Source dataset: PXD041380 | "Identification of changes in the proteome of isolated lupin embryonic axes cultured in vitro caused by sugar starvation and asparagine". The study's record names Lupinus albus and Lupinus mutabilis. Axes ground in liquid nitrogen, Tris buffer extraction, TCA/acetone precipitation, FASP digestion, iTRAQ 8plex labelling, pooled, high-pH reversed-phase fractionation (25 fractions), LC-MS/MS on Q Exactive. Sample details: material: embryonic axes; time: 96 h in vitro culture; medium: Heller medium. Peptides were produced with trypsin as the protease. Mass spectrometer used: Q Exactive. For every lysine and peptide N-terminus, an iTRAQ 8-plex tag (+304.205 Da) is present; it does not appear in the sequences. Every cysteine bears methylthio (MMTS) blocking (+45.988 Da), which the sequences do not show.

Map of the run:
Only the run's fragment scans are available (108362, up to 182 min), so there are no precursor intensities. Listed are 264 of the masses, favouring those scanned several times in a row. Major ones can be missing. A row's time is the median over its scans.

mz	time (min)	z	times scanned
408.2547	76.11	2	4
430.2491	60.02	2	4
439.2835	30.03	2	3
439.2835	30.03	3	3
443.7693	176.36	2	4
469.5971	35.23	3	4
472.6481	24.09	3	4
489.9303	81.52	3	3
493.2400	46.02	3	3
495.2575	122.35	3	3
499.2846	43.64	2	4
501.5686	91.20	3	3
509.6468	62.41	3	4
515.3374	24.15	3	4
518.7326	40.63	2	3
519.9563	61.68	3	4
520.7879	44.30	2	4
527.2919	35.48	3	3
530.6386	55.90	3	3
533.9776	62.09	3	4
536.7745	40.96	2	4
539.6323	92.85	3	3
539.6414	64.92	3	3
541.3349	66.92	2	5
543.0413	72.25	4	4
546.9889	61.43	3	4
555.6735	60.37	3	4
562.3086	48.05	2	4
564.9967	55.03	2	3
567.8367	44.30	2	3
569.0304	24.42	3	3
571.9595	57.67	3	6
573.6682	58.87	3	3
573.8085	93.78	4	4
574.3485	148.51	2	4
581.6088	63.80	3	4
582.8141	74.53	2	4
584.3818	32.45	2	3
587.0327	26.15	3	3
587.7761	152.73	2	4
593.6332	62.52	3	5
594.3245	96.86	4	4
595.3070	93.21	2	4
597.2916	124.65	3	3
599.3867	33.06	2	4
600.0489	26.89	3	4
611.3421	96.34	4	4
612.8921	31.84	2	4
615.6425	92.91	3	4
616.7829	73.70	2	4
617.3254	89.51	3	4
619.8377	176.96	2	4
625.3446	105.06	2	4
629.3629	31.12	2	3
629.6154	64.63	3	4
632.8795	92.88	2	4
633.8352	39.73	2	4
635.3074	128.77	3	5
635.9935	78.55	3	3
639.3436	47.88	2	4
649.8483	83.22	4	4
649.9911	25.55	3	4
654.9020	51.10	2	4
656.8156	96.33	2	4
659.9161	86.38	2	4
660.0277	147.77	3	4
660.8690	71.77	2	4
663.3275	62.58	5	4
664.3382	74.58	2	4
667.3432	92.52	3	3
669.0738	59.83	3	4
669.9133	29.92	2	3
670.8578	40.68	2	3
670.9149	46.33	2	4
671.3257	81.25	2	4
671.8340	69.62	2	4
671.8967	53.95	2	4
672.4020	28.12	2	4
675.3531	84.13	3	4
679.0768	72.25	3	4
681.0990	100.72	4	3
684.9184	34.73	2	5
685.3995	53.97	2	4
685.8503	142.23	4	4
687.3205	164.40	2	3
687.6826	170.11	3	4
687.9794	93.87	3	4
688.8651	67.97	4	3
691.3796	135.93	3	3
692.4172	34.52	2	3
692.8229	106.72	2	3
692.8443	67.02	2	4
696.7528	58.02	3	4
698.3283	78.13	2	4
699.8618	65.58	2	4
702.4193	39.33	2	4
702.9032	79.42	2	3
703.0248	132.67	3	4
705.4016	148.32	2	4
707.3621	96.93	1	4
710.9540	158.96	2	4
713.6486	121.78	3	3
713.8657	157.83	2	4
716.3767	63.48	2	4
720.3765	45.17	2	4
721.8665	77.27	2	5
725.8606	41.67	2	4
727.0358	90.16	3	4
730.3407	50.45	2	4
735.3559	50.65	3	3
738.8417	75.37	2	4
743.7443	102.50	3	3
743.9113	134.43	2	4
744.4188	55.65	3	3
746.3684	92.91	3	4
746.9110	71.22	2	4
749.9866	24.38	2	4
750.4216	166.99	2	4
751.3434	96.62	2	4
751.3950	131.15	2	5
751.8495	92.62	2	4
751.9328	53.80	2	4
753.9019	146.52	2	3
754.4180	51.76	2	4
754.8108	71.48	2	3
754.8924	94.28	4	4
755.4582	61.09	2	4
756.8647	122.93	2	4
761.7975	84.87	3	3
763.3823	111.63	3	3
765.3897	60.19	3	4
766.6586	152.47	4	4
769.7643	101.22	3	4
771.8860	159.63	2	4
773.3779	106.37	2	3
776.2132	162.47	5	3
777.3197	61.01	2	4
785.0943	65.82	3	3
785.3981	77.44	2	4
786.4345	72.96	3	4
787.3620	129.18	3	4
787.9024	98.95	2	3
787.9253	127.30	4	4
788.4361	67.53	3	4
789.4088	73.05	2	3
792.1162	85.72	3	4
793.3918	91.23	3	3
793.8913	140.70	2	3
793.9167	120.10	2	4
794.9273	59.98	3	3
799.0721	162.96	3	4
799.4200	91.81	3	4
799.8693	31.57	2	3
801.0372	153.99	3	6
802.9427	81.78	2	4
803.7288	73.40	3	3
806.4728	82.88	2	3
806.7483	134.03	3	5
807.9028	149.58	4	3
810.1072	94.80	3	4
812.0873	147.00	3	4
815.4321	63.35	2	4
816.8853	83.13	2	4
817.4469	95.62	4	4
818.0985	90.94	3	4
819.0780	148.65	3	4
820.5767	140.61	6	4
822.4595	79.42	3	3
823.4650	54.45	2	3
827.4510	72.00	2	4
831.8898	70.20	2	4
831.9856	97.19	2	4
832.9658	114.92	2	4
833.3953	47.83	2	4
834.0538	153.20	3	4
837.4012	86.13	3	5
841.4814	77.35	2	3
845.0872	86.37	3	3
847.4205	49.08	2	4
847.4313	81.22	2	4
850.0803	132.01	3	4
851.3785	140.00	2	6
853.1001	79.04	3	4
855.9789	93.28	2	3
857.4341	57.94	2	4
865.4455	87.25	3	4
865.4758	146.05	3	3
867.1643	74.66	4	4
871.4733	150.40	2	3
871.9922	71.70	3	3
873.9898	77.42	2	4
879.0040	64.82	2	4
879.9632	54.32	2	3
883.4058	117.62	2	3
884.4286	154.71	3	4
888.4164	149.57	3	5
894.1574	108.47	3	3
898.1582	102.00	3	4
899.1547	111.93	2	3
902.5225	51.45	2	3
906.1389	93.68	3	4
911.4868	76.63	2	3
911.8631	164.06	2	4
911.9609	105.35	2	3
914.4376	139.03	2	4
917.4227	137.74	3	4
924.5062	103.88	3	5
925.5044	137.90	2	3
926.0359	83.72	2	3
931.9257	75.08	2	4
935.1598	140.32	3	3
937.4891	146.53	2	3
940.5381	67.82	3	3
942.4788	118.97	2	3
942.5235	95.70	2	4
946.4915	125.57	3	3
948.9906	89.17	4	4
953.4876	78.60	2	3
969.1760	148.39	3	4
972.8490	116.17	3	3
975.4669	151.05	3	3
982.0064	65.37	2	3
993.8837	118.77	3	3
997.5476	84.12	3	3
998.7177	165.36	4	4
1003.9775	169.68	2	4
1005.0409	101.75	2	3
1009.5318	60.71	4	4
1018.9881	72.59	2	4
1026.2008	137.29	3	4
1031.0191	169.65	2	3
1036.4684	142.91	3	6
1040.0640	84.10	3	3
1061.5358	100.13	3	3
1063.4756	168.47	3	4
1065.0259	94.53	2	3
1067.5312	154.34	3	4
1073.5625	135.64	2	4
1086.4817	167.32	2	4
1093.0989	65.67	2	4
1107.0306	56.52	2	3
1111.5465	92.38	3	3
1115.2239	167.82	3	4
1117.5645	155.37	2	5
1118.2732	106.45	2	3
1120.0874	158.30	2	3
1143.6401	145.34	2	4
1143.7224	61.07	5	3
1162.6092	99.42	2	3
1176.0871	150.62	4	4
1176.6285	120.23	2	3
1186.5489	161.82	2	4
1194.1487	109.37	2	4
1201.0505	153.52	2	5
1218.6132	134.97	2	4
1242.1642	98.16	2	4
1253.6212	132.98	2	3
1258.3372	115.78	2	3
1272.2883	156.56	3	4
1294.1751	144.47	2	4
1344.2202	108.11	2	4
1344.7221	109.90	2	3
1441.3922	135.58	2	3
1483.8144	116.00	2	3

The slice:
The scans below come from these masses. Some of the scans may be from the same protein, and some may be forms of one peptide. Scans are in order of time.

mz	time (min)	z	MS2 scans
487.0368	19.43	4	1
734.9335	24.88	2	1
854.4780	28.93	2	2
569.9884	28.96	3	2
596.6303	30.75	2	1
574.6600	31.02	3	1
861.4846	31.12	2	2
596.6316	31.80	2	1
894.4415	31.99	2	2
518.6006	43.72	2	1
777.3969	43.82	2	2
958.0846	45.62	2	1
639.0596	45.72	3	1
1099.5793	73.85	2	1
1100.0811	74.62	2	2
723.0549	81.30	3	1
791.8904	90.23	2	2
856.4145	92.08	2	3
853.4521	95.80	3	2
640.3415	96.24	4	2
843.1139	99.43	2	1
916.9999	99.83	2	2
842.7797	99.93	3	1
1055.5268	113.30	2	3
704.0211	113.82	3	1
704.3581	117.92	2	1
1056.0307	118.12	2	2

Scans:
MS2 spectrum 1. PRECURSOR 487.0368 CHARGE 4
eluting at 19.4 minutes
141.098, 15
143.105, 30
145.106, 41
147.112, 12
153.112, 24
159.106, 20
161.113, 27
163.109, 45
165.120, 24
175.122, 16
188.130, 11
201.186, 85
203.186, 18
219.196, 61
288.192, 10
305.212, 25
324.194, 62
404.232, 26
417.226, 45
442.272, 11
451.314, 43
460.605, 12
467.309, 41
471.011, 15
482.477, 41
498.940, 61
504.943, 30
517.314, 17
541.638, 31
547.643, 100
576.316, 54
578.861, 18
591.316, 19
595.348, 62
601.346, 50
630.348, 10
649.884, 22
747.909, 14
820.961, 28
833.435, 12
Potential peptides:
1. RADADKNDK	90%
What each peak is: 324.194 [b3 2+], 498.940 [b8 3+], 417.226 [b5 2+], 451.314 [y1], 305.212 [intact tag], 649.884 [y6 2+], 747.909 [b8 2+], 460.605 [b7 3+], 833.435 [b5], 630.348 [b3-NH3]

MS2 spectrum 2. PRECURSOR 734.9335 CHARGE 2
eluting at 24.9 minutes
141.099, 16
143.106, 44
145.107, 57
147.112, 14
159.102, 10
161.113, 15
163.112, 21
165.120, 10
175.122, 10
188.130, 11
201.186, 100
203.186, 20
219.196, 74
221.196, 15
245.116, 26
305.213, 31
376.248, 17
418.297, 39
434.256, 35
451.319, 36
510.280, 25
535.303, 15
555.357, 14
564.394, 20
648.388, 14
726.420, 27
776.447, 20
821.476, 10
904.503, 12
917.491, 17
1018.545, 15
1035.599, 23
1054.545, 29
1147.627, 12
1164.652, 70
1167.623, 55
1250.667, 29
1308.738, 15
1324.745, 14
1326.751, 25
Potential peptides:
1. ETLQQNK	99%
What each peak is: 451.319 [y1], 434.256 [b1], 305.213 [intact tag], 726.420 [parent-NH3 2+], 1035.599 [y6], 776.447 [b4], 535.303 [b2], 1018.545 [b6], 648.388 [b3], 904.503 [b5], 821.476 [y4]

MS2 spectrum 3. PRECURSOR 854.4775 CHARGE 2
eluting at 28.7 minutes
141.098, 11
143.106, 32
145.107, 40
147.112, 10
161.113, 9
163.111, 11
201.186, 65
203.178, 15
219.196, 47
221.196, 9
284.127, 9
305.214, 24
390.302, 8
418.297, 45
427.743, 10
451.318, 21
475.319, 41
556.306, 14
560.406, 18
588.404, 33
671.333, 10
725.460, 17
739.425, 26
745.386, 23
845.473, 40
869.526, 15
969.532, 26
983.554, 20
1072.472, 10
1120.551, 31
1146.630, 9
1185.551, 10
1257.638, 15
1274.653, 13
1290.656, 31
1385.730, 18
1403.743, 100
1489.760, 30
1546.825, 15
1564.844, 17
Potential peptides:
1. LGIHEDSSNK	99%
What each peak is: 418.297 [b1], 475.319 [b2], 845.473 [parent-H2O 2+], 588.404 [b3], 1120.551 [y7], 1290.656 [y9], 739.425 [y4], 969.532 [b6], 305.214 [intact tag], 451.318 [y1], 560.406 [a3], 725.460 [b4], 1257.638 [b9], 390.302 [a1]

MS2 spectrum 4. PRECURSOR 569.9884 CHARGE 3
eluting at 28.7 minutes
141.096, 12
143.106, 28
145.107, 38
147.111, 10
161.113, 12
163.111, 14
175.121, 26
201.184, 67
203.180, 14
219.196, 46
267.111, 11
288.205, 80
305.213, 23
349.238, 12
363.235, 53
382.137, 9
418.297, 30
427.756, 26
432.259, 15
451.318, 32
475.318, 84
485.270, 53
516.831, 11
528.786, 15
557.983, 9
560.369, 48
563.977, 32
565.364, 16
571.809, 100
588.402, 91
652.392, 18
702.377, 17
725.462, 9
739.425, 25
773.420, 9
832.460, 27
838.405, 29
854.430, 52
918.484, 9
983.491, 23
Same neutral mass as scan 3, at another charge and at about the same time. Recurring here: scan 3's b1, b2, b3, b4, y1 and y4.
Potential peptides:
1. LGIHEDSSNK	99%
What each peak is: 588.402 [b3], 475.318 [b2], 363.235 [b4 2+], 485.270 [b6 2+], 451.318 [y1], 418.297 [b1], 427.756 [b5 2+], 739.425 [y4], 983.491 [y6], 305.213 [intact tag], 652.392 [y3], 565.364 [y2], 528.786 [b7 2+], 267.111 [int(HE)], 382.137 [int(HED)], 725.462 [b4]

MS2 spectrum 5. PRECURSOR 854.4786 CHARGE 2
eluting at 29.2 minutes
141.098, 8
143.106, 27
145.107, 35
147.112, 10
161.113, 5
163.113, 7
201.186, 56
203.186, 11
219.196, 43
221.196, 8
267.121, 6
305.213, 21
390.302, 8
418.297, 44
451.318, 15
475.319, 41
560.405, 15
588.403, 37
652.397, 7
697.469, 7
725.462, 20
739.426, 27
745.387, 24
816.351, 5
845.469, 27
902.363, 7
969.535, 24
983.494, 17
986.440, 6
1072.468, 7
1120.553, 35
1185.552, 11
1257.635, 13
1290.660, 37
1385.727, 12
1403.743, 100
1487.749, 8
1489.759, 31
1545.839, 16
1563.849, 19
Same neutral mass as scan 4, in a different charge state and at about the same time. The peaks in common include scan 4's b1, b2, b3, b4, y1, y3, y4 and y6.
Potential peptides:
1. LGIHEDSSNK	99%
What each peak is: 418.297 [b1], 475.319 [b2], 1290.660 [y9], 588.403 [b3], 1120.553 [y7], 845.469 [parent-H2O 2+], 739.426 [y4], 969.535 [b6], 305.213 [intact tag], 725.462 [b4], 983.494 [y6], 560.405 [a3], 451.318 [y1], 1257.635 [b9], 390.302 [a1], 697.469 [a4], 652.397 [y3]

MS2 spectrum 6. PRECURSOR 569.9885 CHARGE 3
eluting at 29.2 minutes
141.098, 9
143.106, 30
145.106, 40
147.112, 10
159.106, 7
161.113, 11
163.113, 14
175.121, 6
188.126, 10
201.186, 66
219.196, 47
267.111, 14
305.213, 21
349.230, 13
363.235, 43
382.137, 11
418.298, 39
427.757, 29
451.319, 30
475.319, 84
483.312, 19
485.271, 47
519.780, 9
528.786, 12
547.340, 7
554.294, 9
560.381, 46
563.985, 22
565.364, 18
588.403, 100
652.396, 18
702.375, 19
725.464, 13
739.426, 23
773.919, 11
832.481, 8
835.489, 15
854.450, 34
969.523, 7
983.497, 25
The same precursor as scan 4. The peaks in common include that scan's b5 2+, b6 2+, b7 2+, y1, y2, y3, y4 and y6.
Potential peptides:
1. LGIHEDSSNK	99%
What each peak is: 588.403 [b3], 475.319 [b2], 485.271 [b6 2+], 363.235 [b4 2+], 418.298 [b1], 854.450 [y5], 451.319 [y1], 427.757 [b5 2+], 983.497 [y6], 739.426 [y4], 563.985 [parent-H2O 3+], 305.213 [intact tag], 652.396 [y3], 565.364 [y2], 267.111 [int(HE)], 725.464 [b4], 528.786 [b7 2+], 382.137 [int(HED)], 519.780 [b7-H2O 2+]

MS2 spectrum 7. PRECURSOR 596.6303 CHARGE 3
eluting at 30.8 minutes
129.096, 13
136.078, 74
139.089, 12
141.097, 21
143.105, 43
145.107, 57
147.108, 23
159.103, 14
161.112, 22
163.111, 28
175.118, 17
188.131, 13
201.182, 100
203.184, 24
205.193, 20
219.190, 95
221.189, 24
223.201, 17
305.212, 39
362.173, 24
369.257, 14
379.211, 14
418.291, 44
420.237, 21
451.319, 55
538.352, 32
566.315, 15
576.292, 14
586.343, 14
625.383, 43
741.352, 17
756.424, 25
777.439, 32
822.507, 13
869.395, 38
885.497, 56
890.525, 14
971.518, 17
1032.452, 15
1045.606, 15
Potential peptides:
1. DSSM(ox)AGYMSSK	65%
2. DSSMGSYMSSK	20%
3. DSSMSGYMSSK	10%
More than one peptide fits the precursor and some of the fragments.
What each peak is (best match): 136.078 [imm. Y], 451.319 [y1], 625.383 [y3], 305.212 [intact tag], 869.395 [b6], 538.352 [y2], 756.424 [y4], 420.237 [b1], 741.352 [b4], 566.315 [a3], 1032.452 [b7], 576.292 [b3-H2O]

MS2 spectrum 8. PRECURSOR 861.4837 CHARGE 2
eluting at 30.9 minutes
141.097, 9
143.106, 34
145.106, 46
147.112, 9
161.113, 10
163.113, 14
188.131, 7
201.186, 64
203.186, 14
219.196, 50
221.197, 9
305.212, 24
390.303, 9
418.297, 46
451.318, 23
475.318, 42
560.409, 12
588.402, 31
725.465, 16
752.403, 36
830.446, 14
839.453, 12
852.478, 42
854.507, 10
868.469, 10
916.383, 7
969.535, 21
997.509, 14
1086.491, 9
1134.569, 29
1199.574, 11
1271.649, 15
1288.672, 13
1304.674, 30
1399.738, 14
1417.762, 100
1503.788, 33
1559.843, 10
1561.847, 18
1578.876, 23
Potential peptides: no reliable match

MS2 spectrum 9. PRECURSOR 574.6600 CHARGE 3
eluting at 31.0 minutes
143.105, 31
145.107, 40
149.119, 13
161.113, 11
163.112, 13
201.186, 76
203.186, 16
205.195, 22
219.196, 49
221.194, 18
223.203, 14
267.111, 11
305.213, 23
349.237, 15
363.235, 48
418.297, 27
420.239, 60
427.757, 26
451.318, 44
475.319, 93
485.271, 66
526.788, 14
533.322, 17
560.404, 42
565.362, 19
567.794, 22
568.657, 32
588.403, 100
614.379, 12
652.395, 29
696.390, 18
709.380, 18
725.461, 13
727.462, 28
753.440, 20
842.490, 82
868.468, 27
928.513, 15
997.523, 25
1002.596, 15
Potential peptides: no peptide assigned

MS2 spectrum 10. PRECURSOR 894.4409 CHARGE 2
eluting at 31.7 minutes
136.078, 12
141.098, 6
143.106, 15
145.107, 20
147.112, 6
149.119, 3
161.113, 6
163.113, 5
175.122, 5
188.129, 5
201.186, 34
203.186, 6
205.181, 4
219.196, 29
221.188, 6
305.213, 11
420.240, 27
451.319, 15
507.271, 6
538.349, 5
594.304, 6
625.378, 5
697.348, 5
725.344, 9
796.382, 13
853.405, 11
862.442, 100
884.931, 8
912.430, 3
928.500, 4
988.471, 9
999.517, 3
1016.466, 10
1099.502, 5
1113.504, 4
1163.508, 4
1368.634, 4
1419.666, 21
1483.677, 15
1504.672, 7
Potential peptides:
1. DSSMAGYM(ox)SSK	99%
What each peak is: 862.442 [parent-CH4SO 2+], 420.240 [b1], 451.319 [y1], 796.382 [b5], 136.078 [imm. Y], 853.405 [b6], 305.213 [intact tag], 1016.466 [b7], 988.471 [a7], 725.344 [b4], 507.271 [b2], 594.304 [b3], 625.378 [y3], 1099.502 [b8-CH4SO], 538.349 [y2], 697.348 [a4], 1163.508 [b8], 928.500 [y6-CH4SO], 1368.634 [y10]

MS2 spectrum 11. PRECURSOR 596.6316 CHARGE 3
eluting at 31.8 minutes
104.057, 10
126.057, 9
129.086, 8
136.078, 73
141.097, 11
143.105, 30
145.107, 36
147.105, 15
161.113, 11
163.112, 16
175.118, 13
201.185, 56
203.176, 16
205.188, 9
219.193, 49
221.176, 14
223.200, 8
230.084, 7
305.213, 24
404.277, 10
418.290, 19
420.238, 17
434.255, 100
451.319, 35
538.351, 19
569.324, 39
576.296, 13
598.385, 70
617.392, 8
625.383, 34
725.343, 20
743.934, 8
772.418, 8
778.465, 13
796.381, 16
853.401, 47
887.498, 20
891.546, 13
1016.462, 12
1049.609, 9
The same neutral mass as scan 10, in a different charge state and at about the same time. The peaks in common include scan 10's b1, b4, b5, b6, b7, y1, y2 and y3.
Potential peptides:
1. DSSMAGYM(ox)SSK	99%
What each peak is: 136.078 [imm. Y], 853.401 [b6], 451.319 [y1], 625.383 [y3], 305.213 [intact tag], 725.343 [b4], 538.351 [y2], 420.238 [b1], 796.381 [b5], 576.296 [b3-H2O], 1016.462 [b7], 772.418 [y4]

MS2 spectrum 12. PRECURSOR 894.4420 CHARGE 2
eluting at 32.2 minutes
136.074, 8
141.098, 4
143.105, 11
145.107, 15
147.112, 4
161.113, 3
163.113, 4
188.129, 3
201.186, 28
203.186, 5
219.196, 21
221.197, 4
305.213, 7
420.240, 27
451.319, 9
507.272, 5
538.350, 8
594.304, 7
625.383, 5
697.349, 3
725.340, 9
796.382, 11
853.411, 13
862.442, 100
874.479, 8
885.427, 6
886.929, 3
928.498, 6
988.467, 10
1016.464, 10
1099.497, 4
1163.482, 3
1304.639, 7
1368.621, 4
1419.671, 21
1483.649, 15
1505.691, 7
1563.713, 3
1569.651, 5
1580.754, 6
Same precursor as scan 10. Shared peaks include that scan's b3, b4, b5, b6, b7, y1, y2 and y3.
Potential peptides:
1. DSSMAGYM(ox)SSK	99%
What each peak is: 862.442 [parent-CH4SO 2+], 420.240 [b1], 853.411 [b6], 796.382 [b5], 988.467 [a7], 1016.464 [b7], 725.340 [b4], 451.319 [y1], 538.350 [y2], 136.074 [imm. Y], 305.213 [intact tag], 594.304 [b3], 1304.639 [y10-CH4SO], 928.498 [y6-CH4SO], 625.383 [y3], 507.272 [b2], 1099.497 [b8-CH4SO], 697.349 [a4]

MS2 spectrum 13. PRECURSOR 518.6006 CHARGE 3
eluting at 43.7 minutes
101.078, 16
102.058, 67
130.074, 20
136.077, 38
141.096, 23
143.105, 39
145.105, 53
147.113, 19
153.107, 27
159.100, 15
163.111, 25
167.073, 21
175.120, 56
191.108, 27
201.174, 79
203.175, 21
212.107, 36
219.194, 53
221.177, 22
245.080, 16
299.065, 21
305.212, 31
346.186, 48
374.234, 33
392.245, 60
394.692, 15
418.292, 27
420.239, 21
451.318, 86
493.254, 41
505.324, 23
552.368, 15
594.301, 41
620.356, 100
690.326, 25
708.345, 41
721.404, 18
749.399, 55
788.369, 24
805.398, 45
Potential peptides:
1. SLDEPNTFGNR	99%
What each peak is: 620.356 [b3], 392.245 [b1], 175.120 [y1], 749.399 [b4], 346.186 [y3], 805.398 [y7], 594.301 [y5], 493.254 [y4], 708.345 [y6], 305.212 [intact tag], 690.326 [y6-H2O], 788.369 [y7-NH3], 505.324 [b2], 721.404 [a4], 394.692 [y7-NH3 2+]

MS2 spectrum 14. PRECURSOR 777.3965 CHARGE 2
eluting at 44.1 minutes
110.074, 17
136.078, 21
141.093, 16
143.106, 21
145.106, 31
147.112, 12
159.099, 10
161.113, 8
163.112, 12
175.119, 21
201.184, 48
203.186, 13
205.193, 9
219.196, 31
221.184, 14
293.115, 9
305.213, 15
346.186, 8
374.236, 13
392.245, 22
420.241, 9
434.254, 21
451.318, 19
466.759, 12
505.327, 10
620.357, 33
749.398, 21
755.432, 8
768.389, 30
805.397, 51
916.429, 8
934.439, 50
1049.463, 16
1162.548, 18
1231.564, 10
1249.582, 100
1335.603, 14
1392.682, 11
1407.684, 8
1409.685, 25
The same neutral mass as scan 13, at another charge and at about the same time. Shared peaks include that scan's b1, b2, b3, b4, y1, y3 and y7.
Potential peptides:
1. SLDEPNTFGNR	99%
What each peak is: 805.397 [y7], 934.439 [y8], 620.357 [b3], 768.389 [parent-H2O 2+], 392.245 [b1], 175.119 [y1], 749.398 [b4], 1162.548 [y10], 1049.463 [y9], 305.213 [intact tag], 505.327 [b2], 346.186 [y3], 916.429 [y8-H2O]

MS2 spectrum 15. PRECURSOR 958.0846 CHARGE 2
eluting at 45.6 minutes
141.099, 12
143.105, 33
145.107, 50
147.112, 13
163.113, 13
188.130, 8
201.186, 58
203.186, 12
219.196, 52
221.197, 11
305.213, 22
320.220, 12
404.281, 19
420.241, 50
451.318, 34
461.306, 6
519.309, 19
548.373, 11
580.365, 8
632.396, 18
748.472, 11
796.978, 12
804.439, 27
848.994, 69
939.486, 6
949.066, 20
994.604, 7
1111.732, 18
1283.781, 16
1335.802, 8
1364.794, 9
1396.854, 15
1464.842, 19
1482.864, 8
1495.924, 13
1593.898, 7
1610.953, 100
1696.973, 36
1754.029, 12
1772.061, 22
Potential peptides:
1. DVLGDKVEK	99%
What each peak is: 420.241 [b1], 451.318 [y1], 804.439 [b5], 305.213 [intact tag], 949.066 [parent-H2O 2+], 1464.842 [b8], 519.309 [b2], 632.396 [b3], 1111.732 [y4], 1283.781 [y6], 1396.854 [y7], 1495.924 [y8], 748.472 [y8 2+], 580.365 [y2], 1335.802 [b7]

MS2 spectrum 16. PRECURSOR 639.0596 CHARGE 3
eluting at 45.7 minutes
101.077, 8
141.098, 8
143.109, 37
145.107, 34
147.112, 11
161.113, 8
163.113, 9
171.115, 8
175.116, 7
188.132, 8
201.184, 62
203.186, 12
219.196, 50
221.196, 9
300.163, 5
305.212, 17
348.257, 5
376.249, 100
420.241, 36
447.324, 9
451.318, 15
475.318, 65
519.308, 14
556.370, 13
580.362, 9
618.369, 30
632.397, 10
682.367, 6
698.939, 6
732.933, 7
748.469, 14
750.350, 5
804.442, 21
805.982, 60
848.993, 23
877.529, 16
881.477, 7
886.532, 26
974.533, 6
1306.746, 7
The same neutral mass as scan 15, at another charge and at about the same time. Shared peaks include that scan's b1, b2, b3, b5, y1, y2 and y8 2+.
Potential peptides:
1. DVLGDKVEK	99%
What each peak is: 420.241 [b1], 804.442 [b5], 305.212 [intact tag], 451.318 [y1], 519.308 [b2], 748.469 [y8 2+], 556.370 [y4 2+], 632.397 [b3], 580.362 [y2], 732.933 [b8 2+], 698.939 [y7 2+]

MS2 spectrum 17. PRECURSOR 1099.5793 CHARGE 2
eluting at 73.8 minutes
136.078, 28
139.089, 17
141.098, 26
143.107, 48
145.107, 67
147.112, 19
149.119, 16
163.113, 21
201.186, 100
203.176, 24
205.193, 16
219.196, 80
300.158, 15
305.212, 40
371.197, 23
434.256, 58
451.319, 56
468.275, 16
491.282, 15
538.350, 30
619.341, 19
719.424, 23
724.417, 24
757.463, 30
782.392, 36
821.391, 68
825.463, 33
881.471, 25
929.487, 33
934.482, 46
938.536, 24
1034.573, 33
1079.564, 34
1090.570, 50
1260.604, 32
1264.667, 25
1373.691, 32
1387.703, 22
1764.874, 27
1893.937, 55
Potential peptides:
1. EGQSDIYYITGESK	99%
What each peak is: 821.391 [b5], 434.256 [b1], 451.319 [y1], 1090.570 [parent-H2O 2+], 934.482 [b6], 305.212 [intact tag], 825.463 [y5], 1373.691 [b9], 1260.604 [b8], 538.350 [y2], 136.078 [imm. Y], 1764.874 [y13], 1264.667 [y8], 724.417 [y4], 938.536 [y6], 619.341 [b3], 491.282 [b2]

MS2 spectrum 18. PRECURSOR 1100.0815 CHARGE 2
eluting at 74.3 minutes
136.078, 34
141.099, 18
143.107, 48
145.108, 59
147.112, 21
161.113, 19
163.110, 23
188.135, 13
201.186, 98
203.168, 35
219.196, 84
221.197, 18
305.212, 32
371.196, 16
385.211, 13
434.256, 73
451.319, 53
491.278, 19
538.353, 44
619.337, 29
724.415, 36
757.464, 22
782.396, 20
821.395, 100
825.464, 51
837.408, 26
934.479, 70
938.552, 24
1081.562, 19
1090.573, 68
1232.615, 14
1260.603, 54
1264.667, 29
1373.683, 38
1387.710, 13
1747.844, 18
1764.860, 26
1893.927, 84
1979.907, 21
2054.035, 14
Potential peptides:
1. EGQSDIYYITGESK as its M+1 isotope	99%
What each peak is: 821.395 [b5], 434.256 [b1], 934.479 [b6], 1090.573 [parent-H2O 2+], 1260.603 [b8], 451.319 [y1], 825.464 [y5], 538.353 [y2], 1373.683 [b9], 724.415 [y4], 136.078 [imm. Y], 305.212 [intact tag], 1264.667 [y8], 619.337 [b3], 938.552 [y6], 491.278 [b2], 1747.844 [b13], 1232.615 [a8]

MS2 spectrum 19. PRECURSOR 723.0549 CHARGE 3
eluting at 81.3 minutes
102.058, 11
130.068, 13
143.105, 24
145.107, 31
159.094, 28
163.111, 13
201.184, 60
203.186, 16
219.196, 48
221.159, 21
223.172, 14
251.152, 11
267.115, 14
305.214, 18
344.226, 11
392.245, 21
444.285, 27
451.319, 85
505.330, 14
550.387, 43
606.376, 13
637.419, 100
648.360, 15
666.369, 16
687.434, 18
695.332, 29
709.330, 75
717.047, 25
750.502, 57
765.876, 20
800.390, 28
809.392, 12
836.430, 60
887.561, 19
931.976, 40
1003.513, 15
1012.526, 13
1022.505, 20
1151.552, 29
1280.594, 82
Potential peptides:
1. SLTN(deam)DWEEHLSVK	95%
What each peak is: 637.419 [y3], 451.319 [y1], 1280.594 [b8], 709.330 [b9 2+], 836.430 [b5], 750.502 [y4], 550.387 [y2], 1151.552 [b7], 159.094 [imm. W], 800.390 [b11-H2O 2+], 444.285 [y5 2+], 717.047 [parent-H2O 3+], 392.245 [b1], 1022.505 [b6], 765.876 [b10 2+], 887.561 [y5], 305.214 [intact tag], 666.369 [y8 2+], 505.330 [b2], 606.376 [b3], 809.392 [b11 2+], 251.152 [int(HL)]

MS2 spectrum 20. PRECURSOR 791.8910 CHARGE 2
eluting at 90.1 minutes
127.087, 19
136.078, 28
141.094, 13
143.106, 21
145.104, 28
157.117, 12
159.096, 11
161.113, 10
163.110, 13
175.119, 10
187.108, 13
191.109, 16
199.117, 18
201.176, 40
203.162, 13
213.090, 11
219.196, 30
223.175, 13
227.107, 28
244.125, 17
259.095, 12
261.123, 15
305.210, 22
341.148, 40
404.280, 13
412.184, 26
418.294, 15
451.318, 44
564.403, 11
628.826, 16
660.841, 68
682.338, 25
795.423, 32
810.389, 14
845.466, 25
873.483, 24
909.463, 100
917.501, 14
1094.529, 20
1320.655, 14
Potential peptides:
1. TM(ox)EINPENAIM	45%
What each peak is: 909.463 [b5], 795.423 [b4], 845.466 [b5-CH4SO], 682.338 [b3], 305.210 [intact tag], 1320.655 [b9]

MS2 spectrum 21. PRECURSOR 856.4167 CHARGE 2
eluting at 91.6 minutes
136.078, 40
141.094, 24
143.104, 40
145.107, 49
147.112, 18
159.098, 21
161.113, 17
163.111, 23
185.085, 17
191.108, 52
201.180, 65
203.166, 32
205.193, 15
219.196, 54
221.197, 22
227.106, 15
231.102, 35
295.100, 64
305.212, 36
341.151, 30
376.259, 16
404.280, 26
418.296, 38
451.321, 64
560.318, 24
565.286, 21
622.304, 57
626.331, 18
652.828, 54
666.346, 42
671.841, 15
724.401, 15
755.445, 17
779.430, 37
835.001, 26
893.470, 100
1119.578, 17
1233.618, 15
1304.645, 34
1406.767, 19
Potential peptides:
1. TMEINPENAIM(ox)E	99%
What each peak is: 893.470 [b5], 295.100 [y2], 666.346 [b3], 779.430 [b4], 305.212 [intact tag], 1304.645 [b9], 1119.578 [b7], 1233.618 [b8]

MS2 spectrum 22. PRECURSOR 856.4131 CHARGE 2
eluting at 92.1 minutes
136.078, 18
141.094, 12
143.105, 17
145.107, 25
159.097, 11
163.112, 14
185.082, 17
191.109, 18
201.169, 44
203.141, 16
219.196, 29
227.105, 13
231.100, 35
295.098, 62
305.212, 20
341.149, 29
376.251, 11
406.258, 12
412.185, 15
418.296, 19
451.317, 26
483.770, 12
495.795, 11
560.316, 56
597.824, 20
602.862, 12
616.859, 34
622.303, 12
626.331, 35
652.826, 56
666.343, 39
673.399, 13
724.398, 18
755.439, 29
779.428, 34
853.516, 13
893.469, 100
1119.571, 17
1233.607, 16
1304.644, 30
The same precursor as scan 21. Recurring here: scan 21's b3, b4, b5, b7, b8, b9 and y2.
Potential peptides:
1. TMEINPENAIM(ox)E	99%
What each peak is: 893.469 [b5], 295.098 [y2], 666.343 [b3], 779.428 [b4], 1304.644 [b9], 305.212 [intact tag], 1119.571 [b7], 1233.607 [b8], 412.185 [int(PENA)], 406.258 [b1]

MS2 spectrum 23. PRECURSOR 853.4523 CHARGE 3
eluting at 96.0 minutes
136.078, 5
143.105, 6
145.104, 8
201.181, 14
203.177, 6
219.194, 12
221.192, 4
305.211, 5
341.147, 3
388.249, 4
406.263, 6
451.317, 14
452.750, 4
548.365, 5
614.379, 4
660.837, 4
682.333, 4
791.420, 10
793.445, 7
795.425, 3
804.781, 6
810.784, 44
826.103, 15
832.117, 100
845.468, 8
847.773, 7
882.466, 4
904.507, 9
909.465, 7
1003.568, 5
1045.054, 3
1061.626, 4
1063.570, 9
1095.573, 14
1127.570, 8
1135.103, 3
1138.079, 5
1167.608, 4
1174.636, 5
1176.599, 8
Potential peptides:
1. TM(ox)EINPENAIM(ox)EELRK	50%
2. TM(ox)EINPENSIMEELRK	35%
More than one peptide fits the precursor and some of the fragments.
What each peak is (best match): 832.117 [parent-CH4SO 3+], 451.317 [y1], 845.468 [b5-CH4SO], 847.773 [parent-NH3 3+], 909.465 [b5], 406.263 [b1], 305.211 [intact tag], 1061.626 [y6-CH4SO], 882.466 [y12 2+], 682.333 [b3], 795.425 [b4]

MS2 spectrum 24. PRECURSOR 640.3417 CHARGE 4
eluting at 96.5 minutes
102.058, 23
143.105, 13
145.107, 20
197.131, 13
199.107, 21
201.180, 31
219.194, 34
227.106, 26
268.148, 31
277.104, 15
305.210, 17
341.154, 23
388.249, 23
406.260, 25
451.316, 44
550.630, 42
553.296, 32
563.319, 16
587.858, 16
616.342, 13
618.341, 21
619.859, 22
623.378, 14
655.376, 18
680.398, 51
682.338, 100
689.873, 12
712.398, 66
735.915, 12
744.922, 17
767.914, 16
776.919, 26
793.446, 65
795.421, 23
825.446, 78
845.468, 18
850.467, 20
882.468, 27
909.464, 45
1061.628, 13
Potential peptides:
1. TM(ox)EINPENAIM(ox)EELRK	98%
What each peak is: 682.338 [b3], 825.446 [y11 2+], 712.398 [y9 2+], 793.446 [y11-CH4SO 2+], 680.398 [y9-CH4SO 2+], 909.464 [b5], 451.316 [y1], 550.630 [y11 3+], 553.296 [b2], 882.468 [y12 2+], 776.919 [y10 2+], 406.260 [b1], 795.421 [b4], 619.859 [y7 2+], 618.341 [b3-CH4SO], 850.467 [y12-CH4SO 2+], 655.376 [y8 2+], 845.468 [b5-CH4SO], 305.210 [intact tag], 744.922 [y10-CH4SO 2+], 563.319 [y6 2+], 587.858 [y7-CH4SO 2+], 767.914 [y10-H2O 2+], 623.378 [y8-CH4SO 2+], 1061.628 [y6-CH4SO]

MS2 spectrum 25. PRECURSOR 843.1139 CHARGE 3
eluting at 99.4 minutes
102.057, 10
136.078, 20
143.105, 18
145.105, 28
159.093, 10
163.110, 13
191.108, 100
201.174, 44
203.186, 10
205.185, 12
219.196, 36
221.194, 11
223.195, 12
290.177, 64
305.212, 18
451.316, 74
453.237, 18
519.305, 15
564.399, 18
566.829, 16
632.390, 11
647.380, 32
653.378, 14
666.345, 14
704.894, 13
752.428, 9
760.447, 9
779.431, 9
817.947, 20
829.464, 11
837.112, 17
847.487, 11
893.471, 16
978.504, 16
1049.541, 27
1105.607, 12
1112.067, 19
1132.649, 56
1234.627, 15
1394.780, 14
Relative to scan 21, this peptide measures about 815.50 Da heavier. The peaks in common include scan 21's b3, b4 and b5.
Potential peptides:
1. TMEINPEN(deam)AIMEELRK	65%
What each peak is: 451.316 [y1], 647.380 [y8 2+], 817.947 [y11 2+], 305.212 [intact tag], 837.112 [parent-H2O 3+], 893.471 [b5], 666.345 [b3], 704.894 [y9 2+], 779.431 [b4]

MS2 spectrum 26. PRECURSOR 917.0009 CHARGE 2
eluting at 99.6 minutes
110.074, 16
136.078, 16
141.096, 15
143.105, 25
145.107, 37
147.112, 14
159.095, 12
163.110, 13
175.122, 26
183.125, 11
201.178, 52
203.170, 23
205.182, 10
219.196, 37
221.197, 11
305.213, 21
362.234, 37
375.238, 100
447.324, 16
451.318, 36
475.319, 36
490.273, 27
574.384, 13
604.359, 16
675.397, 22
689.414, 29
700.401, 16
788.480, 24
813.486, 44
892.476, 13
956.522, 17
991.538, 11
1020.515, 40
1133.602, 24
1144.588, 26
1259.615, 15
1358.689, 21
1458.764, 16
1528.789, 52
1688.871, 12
Potential peptides:
1. GIVDSEDLPLN(deam)ISR	99%
What each peak is: 375.238 [y3], 813.486 [y7], 1020.515 [b7], 362.234 [b1], 475.319 [b2], 689.414 [b4], 175.122 [y1], 1144.588 [y10], 1133.602 [b8], 1358.689 [y12], 305.213 [intact tag], 700.401 [y6], 447.324 [a2], 1458.764 [b11], 1259.615 [y11], 574.384 [b3]

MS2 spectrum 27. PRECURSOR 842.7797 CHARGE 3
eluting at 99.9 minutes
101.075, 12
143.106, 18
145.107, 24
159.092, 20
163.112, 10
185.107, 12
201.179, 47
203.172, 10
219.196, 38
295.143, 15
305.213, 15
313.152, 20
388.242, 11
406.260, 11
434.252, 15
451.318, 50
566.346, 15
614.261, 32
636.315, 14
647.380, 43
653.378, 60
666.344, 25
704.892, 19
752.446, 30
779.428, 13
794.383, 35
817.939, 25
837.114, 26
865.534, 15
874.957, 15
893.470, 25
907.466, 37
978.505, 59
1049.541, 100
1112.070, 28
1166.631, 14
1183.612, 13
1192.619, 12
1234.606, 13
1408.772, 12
Against scan 21, the neutral mass is about 814.50 Da heavier. The peaks in common include that scan's b3, b4 and b5.
Potential peptides:
1. TMEINPENAIMEELRK	90%
What each peak is: 451.318 [y1], 647.380 [y8 2+], 837.114 [parent-NH3 3+], 666.344 [b3], 893.470 [b5], 305.213 [intact tag], 779.428 [b4], 406.260 [b1]
Probably mixed in: ESDTGLAAPSQWDLVSDK [z=3] - 566.346 [y2], 636.315 [b3], 653.378 [y3], 752.446 [y4], 794.383 [b5], 865.534 [y5], 907.466 [b6], 978.505 [b7], 1049.541 [b8], 1166.631 [y7]

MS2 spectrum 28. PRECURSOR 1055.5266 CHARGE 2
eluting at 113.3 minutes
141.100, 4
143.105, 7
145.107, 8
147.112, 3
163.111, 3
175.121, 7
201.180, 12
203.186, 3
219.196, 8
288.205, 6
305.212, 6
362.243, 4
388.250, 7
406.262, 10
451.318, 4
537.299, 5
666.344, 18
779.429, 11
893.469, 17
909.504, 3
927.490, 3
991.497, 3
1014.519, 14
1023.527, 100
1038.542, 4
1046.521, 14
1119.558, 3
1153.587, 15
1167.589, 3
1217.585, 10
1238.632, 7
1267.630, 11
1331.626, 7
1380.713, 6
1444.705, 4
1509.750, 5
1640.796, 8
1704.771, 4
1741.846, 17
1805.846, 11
Potential peptides:
1. TMEINPENSIMEELR	45%
2. TMEINPENAIM(ox)EELR	40%
More than one peptide fits the precursor and some of the fragments.
What each peak is (best match): 666.344 [b3], 893.469 [b5], 1046.521 [parent-H2O 2+], 1805.846 [b13-NH3], 779.429 [b4], 1217.585 [y10], 406.262 [b1], 1331.626 [y11], 175.121 [y1], 288.205 [y2], 305.212 [intact tag], 537.299 [b2], 1444.705 [y12], 1704.771 [y14], 1119.558 [b7], 991.497 [y8]

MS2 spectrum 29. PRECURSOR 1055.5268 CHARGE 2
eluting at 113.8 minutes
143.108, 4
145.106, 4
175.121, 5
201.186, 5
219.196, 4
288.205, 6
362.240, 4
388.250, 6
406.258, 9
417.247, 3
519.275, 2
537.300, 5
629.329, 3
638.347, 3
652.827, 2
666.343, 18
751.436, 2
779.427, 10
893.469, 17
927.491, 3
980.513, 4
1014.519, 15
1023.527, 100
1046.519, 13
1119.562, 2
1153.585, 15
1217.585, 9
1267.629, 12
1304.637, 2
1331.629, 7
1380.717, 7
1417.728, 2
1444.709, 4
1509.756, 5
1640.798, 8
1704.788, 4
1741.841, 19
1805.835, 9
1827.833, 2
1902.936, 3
Against scan 21, the neutral mass is about 398.22 Da heavier. Recurring here: scan 21's b3, b4, b5, b7 and b9.
Potential peptides:
1. TMEINPENAIM(ox)EELR	99%
What each peak is: 1023.527 [parent-CH4SO 2+], 666.343 [b3], 893.469 [b5], 1153.585 [y10-CH4SO], 1046.519 [parent-H2O 2+], 1267.629 [y11-CH4SO], 779.427 [b4], 1805.835 [b13-NH3], 1217.585 [y10], 406.258 [b1], 1640.798 [y14-CH4SO], 1380.717 [y12-CH4SO], 1331.629 [y11], 288.205 [y2], 537.300 [b2], 175.121 [y1], 1509.756 [y13-CH4SO], 1704.788 [y14], 1444.709 [y12], 927.491 [y8-CH4SO], 638.347 [a3], 417.247 [y3], 629.329 [y5-CH4SO], 1119.562 [b7], 1417.728 [b10], 1304.637 [b9], 751.436 [a4]

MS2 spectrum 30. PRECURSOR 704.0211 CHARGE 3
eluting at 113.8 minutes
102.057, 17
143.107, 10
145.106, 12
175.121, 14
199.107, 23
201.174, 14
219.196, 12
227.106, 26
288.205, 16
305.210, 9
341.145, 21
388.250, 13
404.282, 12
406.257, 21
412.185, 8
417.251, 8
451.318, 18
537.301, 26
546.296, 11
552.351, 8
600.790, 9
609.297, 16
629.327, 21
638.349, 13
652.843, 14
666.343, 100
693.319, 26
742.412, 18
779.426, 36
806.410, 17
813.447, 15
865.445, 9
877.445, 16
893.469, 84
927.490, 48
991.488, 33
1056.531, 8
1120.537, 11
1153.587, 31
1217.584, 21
The same neutral mass as scan 29, at another charge and at about the same time. Shared peaks include that scan's b2, b3, b4, b5, y1, y2, y3 and y10.
Potential peptides:
1. TMEINPENAIM(ox)EELR	98%
What each peak is: 666.343 [b3], 893.469 [b5], 927.490 [y8-CH4SO], 779.426 [b4], 991.488 [y8], 1153.587 [y10-CH4SO], 693.319 [y5], 537.301 [b2], 341.145 [int(NPE)], 406.257 [b1], 629.327 [y5-CH4SO], 1217.584 [y10], 742.412 [y6-CH4SO], 806.410 [y6], 288.205 [y2], 609.297 [y10 2+], 877.445 [y7], 813.447 [y7-CH4SO], 175.121 [y1], 638.349 [a3], 546.296 [y4], 1120.537 [y9], 305.210 [intact tag], 600.790 [y10-NH3 2+], 1056.531 [y9-CH4SO], 412.185 [int(PENA)], 417.251 [y3]

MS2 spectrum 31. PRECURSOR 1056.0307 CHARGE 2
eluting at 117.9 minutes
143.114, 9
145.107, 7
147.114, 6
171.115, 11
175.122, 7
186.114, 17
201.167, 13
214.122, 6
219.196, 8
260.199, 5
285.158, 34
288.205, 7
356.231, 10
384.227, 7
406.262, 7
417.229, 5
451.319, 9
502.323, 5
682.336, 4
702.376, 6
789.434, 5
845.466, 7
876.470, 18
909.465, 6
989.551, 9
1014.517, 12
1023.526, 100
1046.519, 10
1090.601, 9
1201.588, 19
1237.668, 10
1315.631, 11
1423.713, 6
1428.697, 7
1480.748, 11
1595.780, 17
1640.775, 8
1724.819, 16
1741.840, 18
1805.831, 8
Potential peptides:
1. TM(ox)EINPENAIMEELR as its M+1 isotope	85%
What each peak is: 1023.526 [parent-CH4SO 2+], 1201.588 [y10], 1315.631 [y11], 1046.519 [parent-H2O 2+], 1805.831 [b13-NH3], 288.205 [y2], 1428.697 [y12], 845.466 [b5-CH4SO], 175.122 [y1], 406.262 [b1], 909.465 [b5], 682.336 [b3]

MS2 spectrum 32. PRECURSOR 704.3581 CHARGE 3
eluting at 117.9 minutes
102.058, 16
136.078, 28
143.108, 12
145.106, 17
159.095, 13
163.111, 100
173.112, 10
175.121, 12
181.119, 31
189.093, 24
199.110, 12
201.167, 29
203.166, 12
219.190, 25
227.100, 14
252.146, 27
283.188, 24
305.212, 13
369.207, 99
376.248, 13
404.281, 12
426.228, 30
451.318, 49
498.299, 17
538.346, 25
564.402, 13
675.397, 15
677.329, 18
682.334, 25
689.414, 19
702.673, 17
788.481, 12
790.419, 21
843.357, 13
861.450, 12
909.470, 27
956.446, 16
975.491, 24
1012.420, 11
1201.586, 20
Potential peptides:
1. TM(ox)EINPENAIMEELR as its M+1 isotope	99%
What each peak is: 909.470 [b5], 682.334 [b3], 975.491 [y8], 790.419 [y6], 1201.586 [y10], 677.329 [y5], 305.212 [intact tag], 175.121 [y1], 861.450 [y7]

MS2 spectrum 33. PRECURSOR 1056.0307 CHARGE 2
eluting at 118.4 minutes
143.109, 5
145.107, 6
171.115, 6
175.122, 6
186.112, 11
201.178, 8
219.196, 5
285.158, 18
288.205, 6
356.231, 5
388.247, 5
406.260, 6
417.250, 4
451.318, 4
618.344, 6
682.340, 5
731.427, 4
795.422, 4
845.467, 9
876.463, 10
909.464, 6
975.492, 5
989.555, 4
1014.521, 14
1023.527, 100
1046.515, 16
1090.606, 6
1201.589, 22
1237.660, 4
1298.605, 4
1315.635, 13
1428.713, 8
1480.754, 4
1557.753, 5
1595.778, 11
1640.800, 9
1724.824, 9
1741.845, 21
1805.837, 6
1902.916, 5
Potential peptides:
1. TM(ox)EINPENAIMEELR as its M+1 isotope	99%
What each peak is: 1023.527 [parent-CH4SO 2+], 1201.589 [y10], 1046.515 [parent-H2O 2+], 1315.635 [y11], 845.467 [b5-CH4SO], 1640.800 [y14-CH4SO], 1428.713 [y12], 909.464 [b5], 288.205 [y2], 175.122 [y1], 1805.837 [b13-NH3], 618.344 [b3-CH4SO], 406.260 [b1], 1557.753 [y13], 682.340 [b3], 975.492 [y8], 731.427 [b4-CH4SO], 1298.605 [y11-NH3], 795.422 [b4], 417.250 [y3]

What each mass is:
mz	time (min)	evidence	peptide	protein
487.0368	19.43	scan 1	RADADKNDK	Putative Heat shock protein Hsp90 family (A0A6A4NTX6)
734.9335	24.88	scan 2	ETLQQNK	Putative Heat shock protein Hsp90 family (A0A6A4NTX6)
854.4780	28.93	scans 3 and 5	LGIHEDSSNK	Putative Heat shock protein Hsp90 family (A0A6A4NTX6)
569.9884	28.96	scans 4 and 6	LGIHEDSSNK	Putative Heat shock protein Hsp90 family (A0A6A4NTX6)
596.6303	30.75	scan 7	DSSM(ox)AGYMSSK (uncertain)	Putative Heat shock protein Hsp90 family (A0A6A4NTX6), if the peptide is right
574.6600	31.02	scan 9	unknown	-
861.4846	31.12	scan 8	unknown	-
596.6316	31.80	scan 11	DSSMAGYM(ox)SSK	Putative Heat shock protein Hsp90 family (A0A6A4NTX6)
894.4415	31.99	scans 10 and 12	DSSMAGYM(ox)SSK	Putative Heat shock protein Hsp90 family (A0A6A4NTX6)
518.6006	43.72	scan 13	SLDEPNTFGNR	Putative Heat shock protein Hsp90 family (A0A6A4NTX6)
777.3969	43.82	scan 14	SLDEPNTFGNR	Putative Heat shock protein Hsp90 family (A0A6A4NTX6)
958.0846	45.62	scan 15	DVLGDKVEK	Putative Heat shock protein Hsp90 family (A0A6A4NTX6)
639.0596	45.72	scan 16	DVLGDKVEK	Putative Heat shock protein Hsp90 family (A0A6A4NTX6)
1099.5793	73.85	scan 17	EGQSDIYYITGESK	Putative Heat shock protein Hsp90 family (A0A6A4NTX6)
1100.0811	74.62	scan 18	EGQSDIYYITGESK as its M+1 isotope	Putative Heat shock protein Hsp90 family (A0A6A4NTX6)
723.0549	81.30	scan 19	SLTN(deam)DWEEHLSVK	Putative Heat shock protein Hsp90 family (A0A6A4NTX6)
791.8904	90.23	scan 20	TM(ox)EINPENAIM (only a guess)	Putative Heat shock protein Hsp90 family (A0A6A4NTX6), if the peptide is right
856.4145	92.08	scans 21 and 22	TMEINPENAIM(ox)E	Putative Heat shock protein Hsp90 family (A0A6A4NTX6)
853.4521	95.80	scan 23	TM(ox)EINPENAIM(ox)EELRK (uncertain)	Putative Heat shock protein Hsp90 family (A0A6A4NTX6), if the peptide is right
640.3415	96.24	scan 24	TM(ox)EINPENAIM(ox)EELRK	Putative Heat shock protein Hsp90 family (A0A6A4NTX6)
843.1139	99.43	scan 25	TMEINPEN(deam)AIMEELRK (uncertain)	Putative Heat shock protein Hsp90 family (A0A6A4NTX6), if the peptide is right
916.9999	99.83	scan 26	GIVDSEDLPLN(deam)ISR	Putative Heat shock protein Hsp90 family (A0A6A4NTX6)
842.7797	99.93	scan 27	TMEINPENAIMEELRK	Putative Heat shock protein Hsp90 family (A0A6A4NTX6)
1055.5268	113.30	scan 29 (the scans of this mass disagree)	TMEINPENAIM(ox)EELR	Putative Heat shock protein Hsp90 family (A0A6A4NTX6)
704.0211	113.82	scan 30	TMEINPENAIM(ox)EELR	Putative Heat shock protein Hsp90 family (A0A6A4NTX6)
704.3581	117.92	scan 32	TM(ox)EINPENAIMEELR as its M+1 isotope	Putative Heat shock protein Hsp90 family (A0A6A4NTX6)
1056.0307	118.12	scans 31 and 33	TM(ox)EINPENAIMEELR as its M+1 isotope	Putative Heat shock protein Hsp90 family (A0A6A4NTX6)

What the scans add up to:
- Scans 1, 2, 3, 4, 5, 6, 10, 11, 12, 13, 14, 15, 16, 17, 18, 19, 21, 22, 24, 26, 27, 29, 30, 31, 32 and 33: 12 peptides of Putative Heat shock protein Hsp90 family (Lalb_Chr20g0115331, A0A6A4NTX6, Lupinus albus). These scans cover residues 286-298, 358-378, 418-427, 457-470, 548-556, 592-602, 604-628 and 648-658 of its 699 residues. Scans 7, 20, 23 and 25 may belong here too.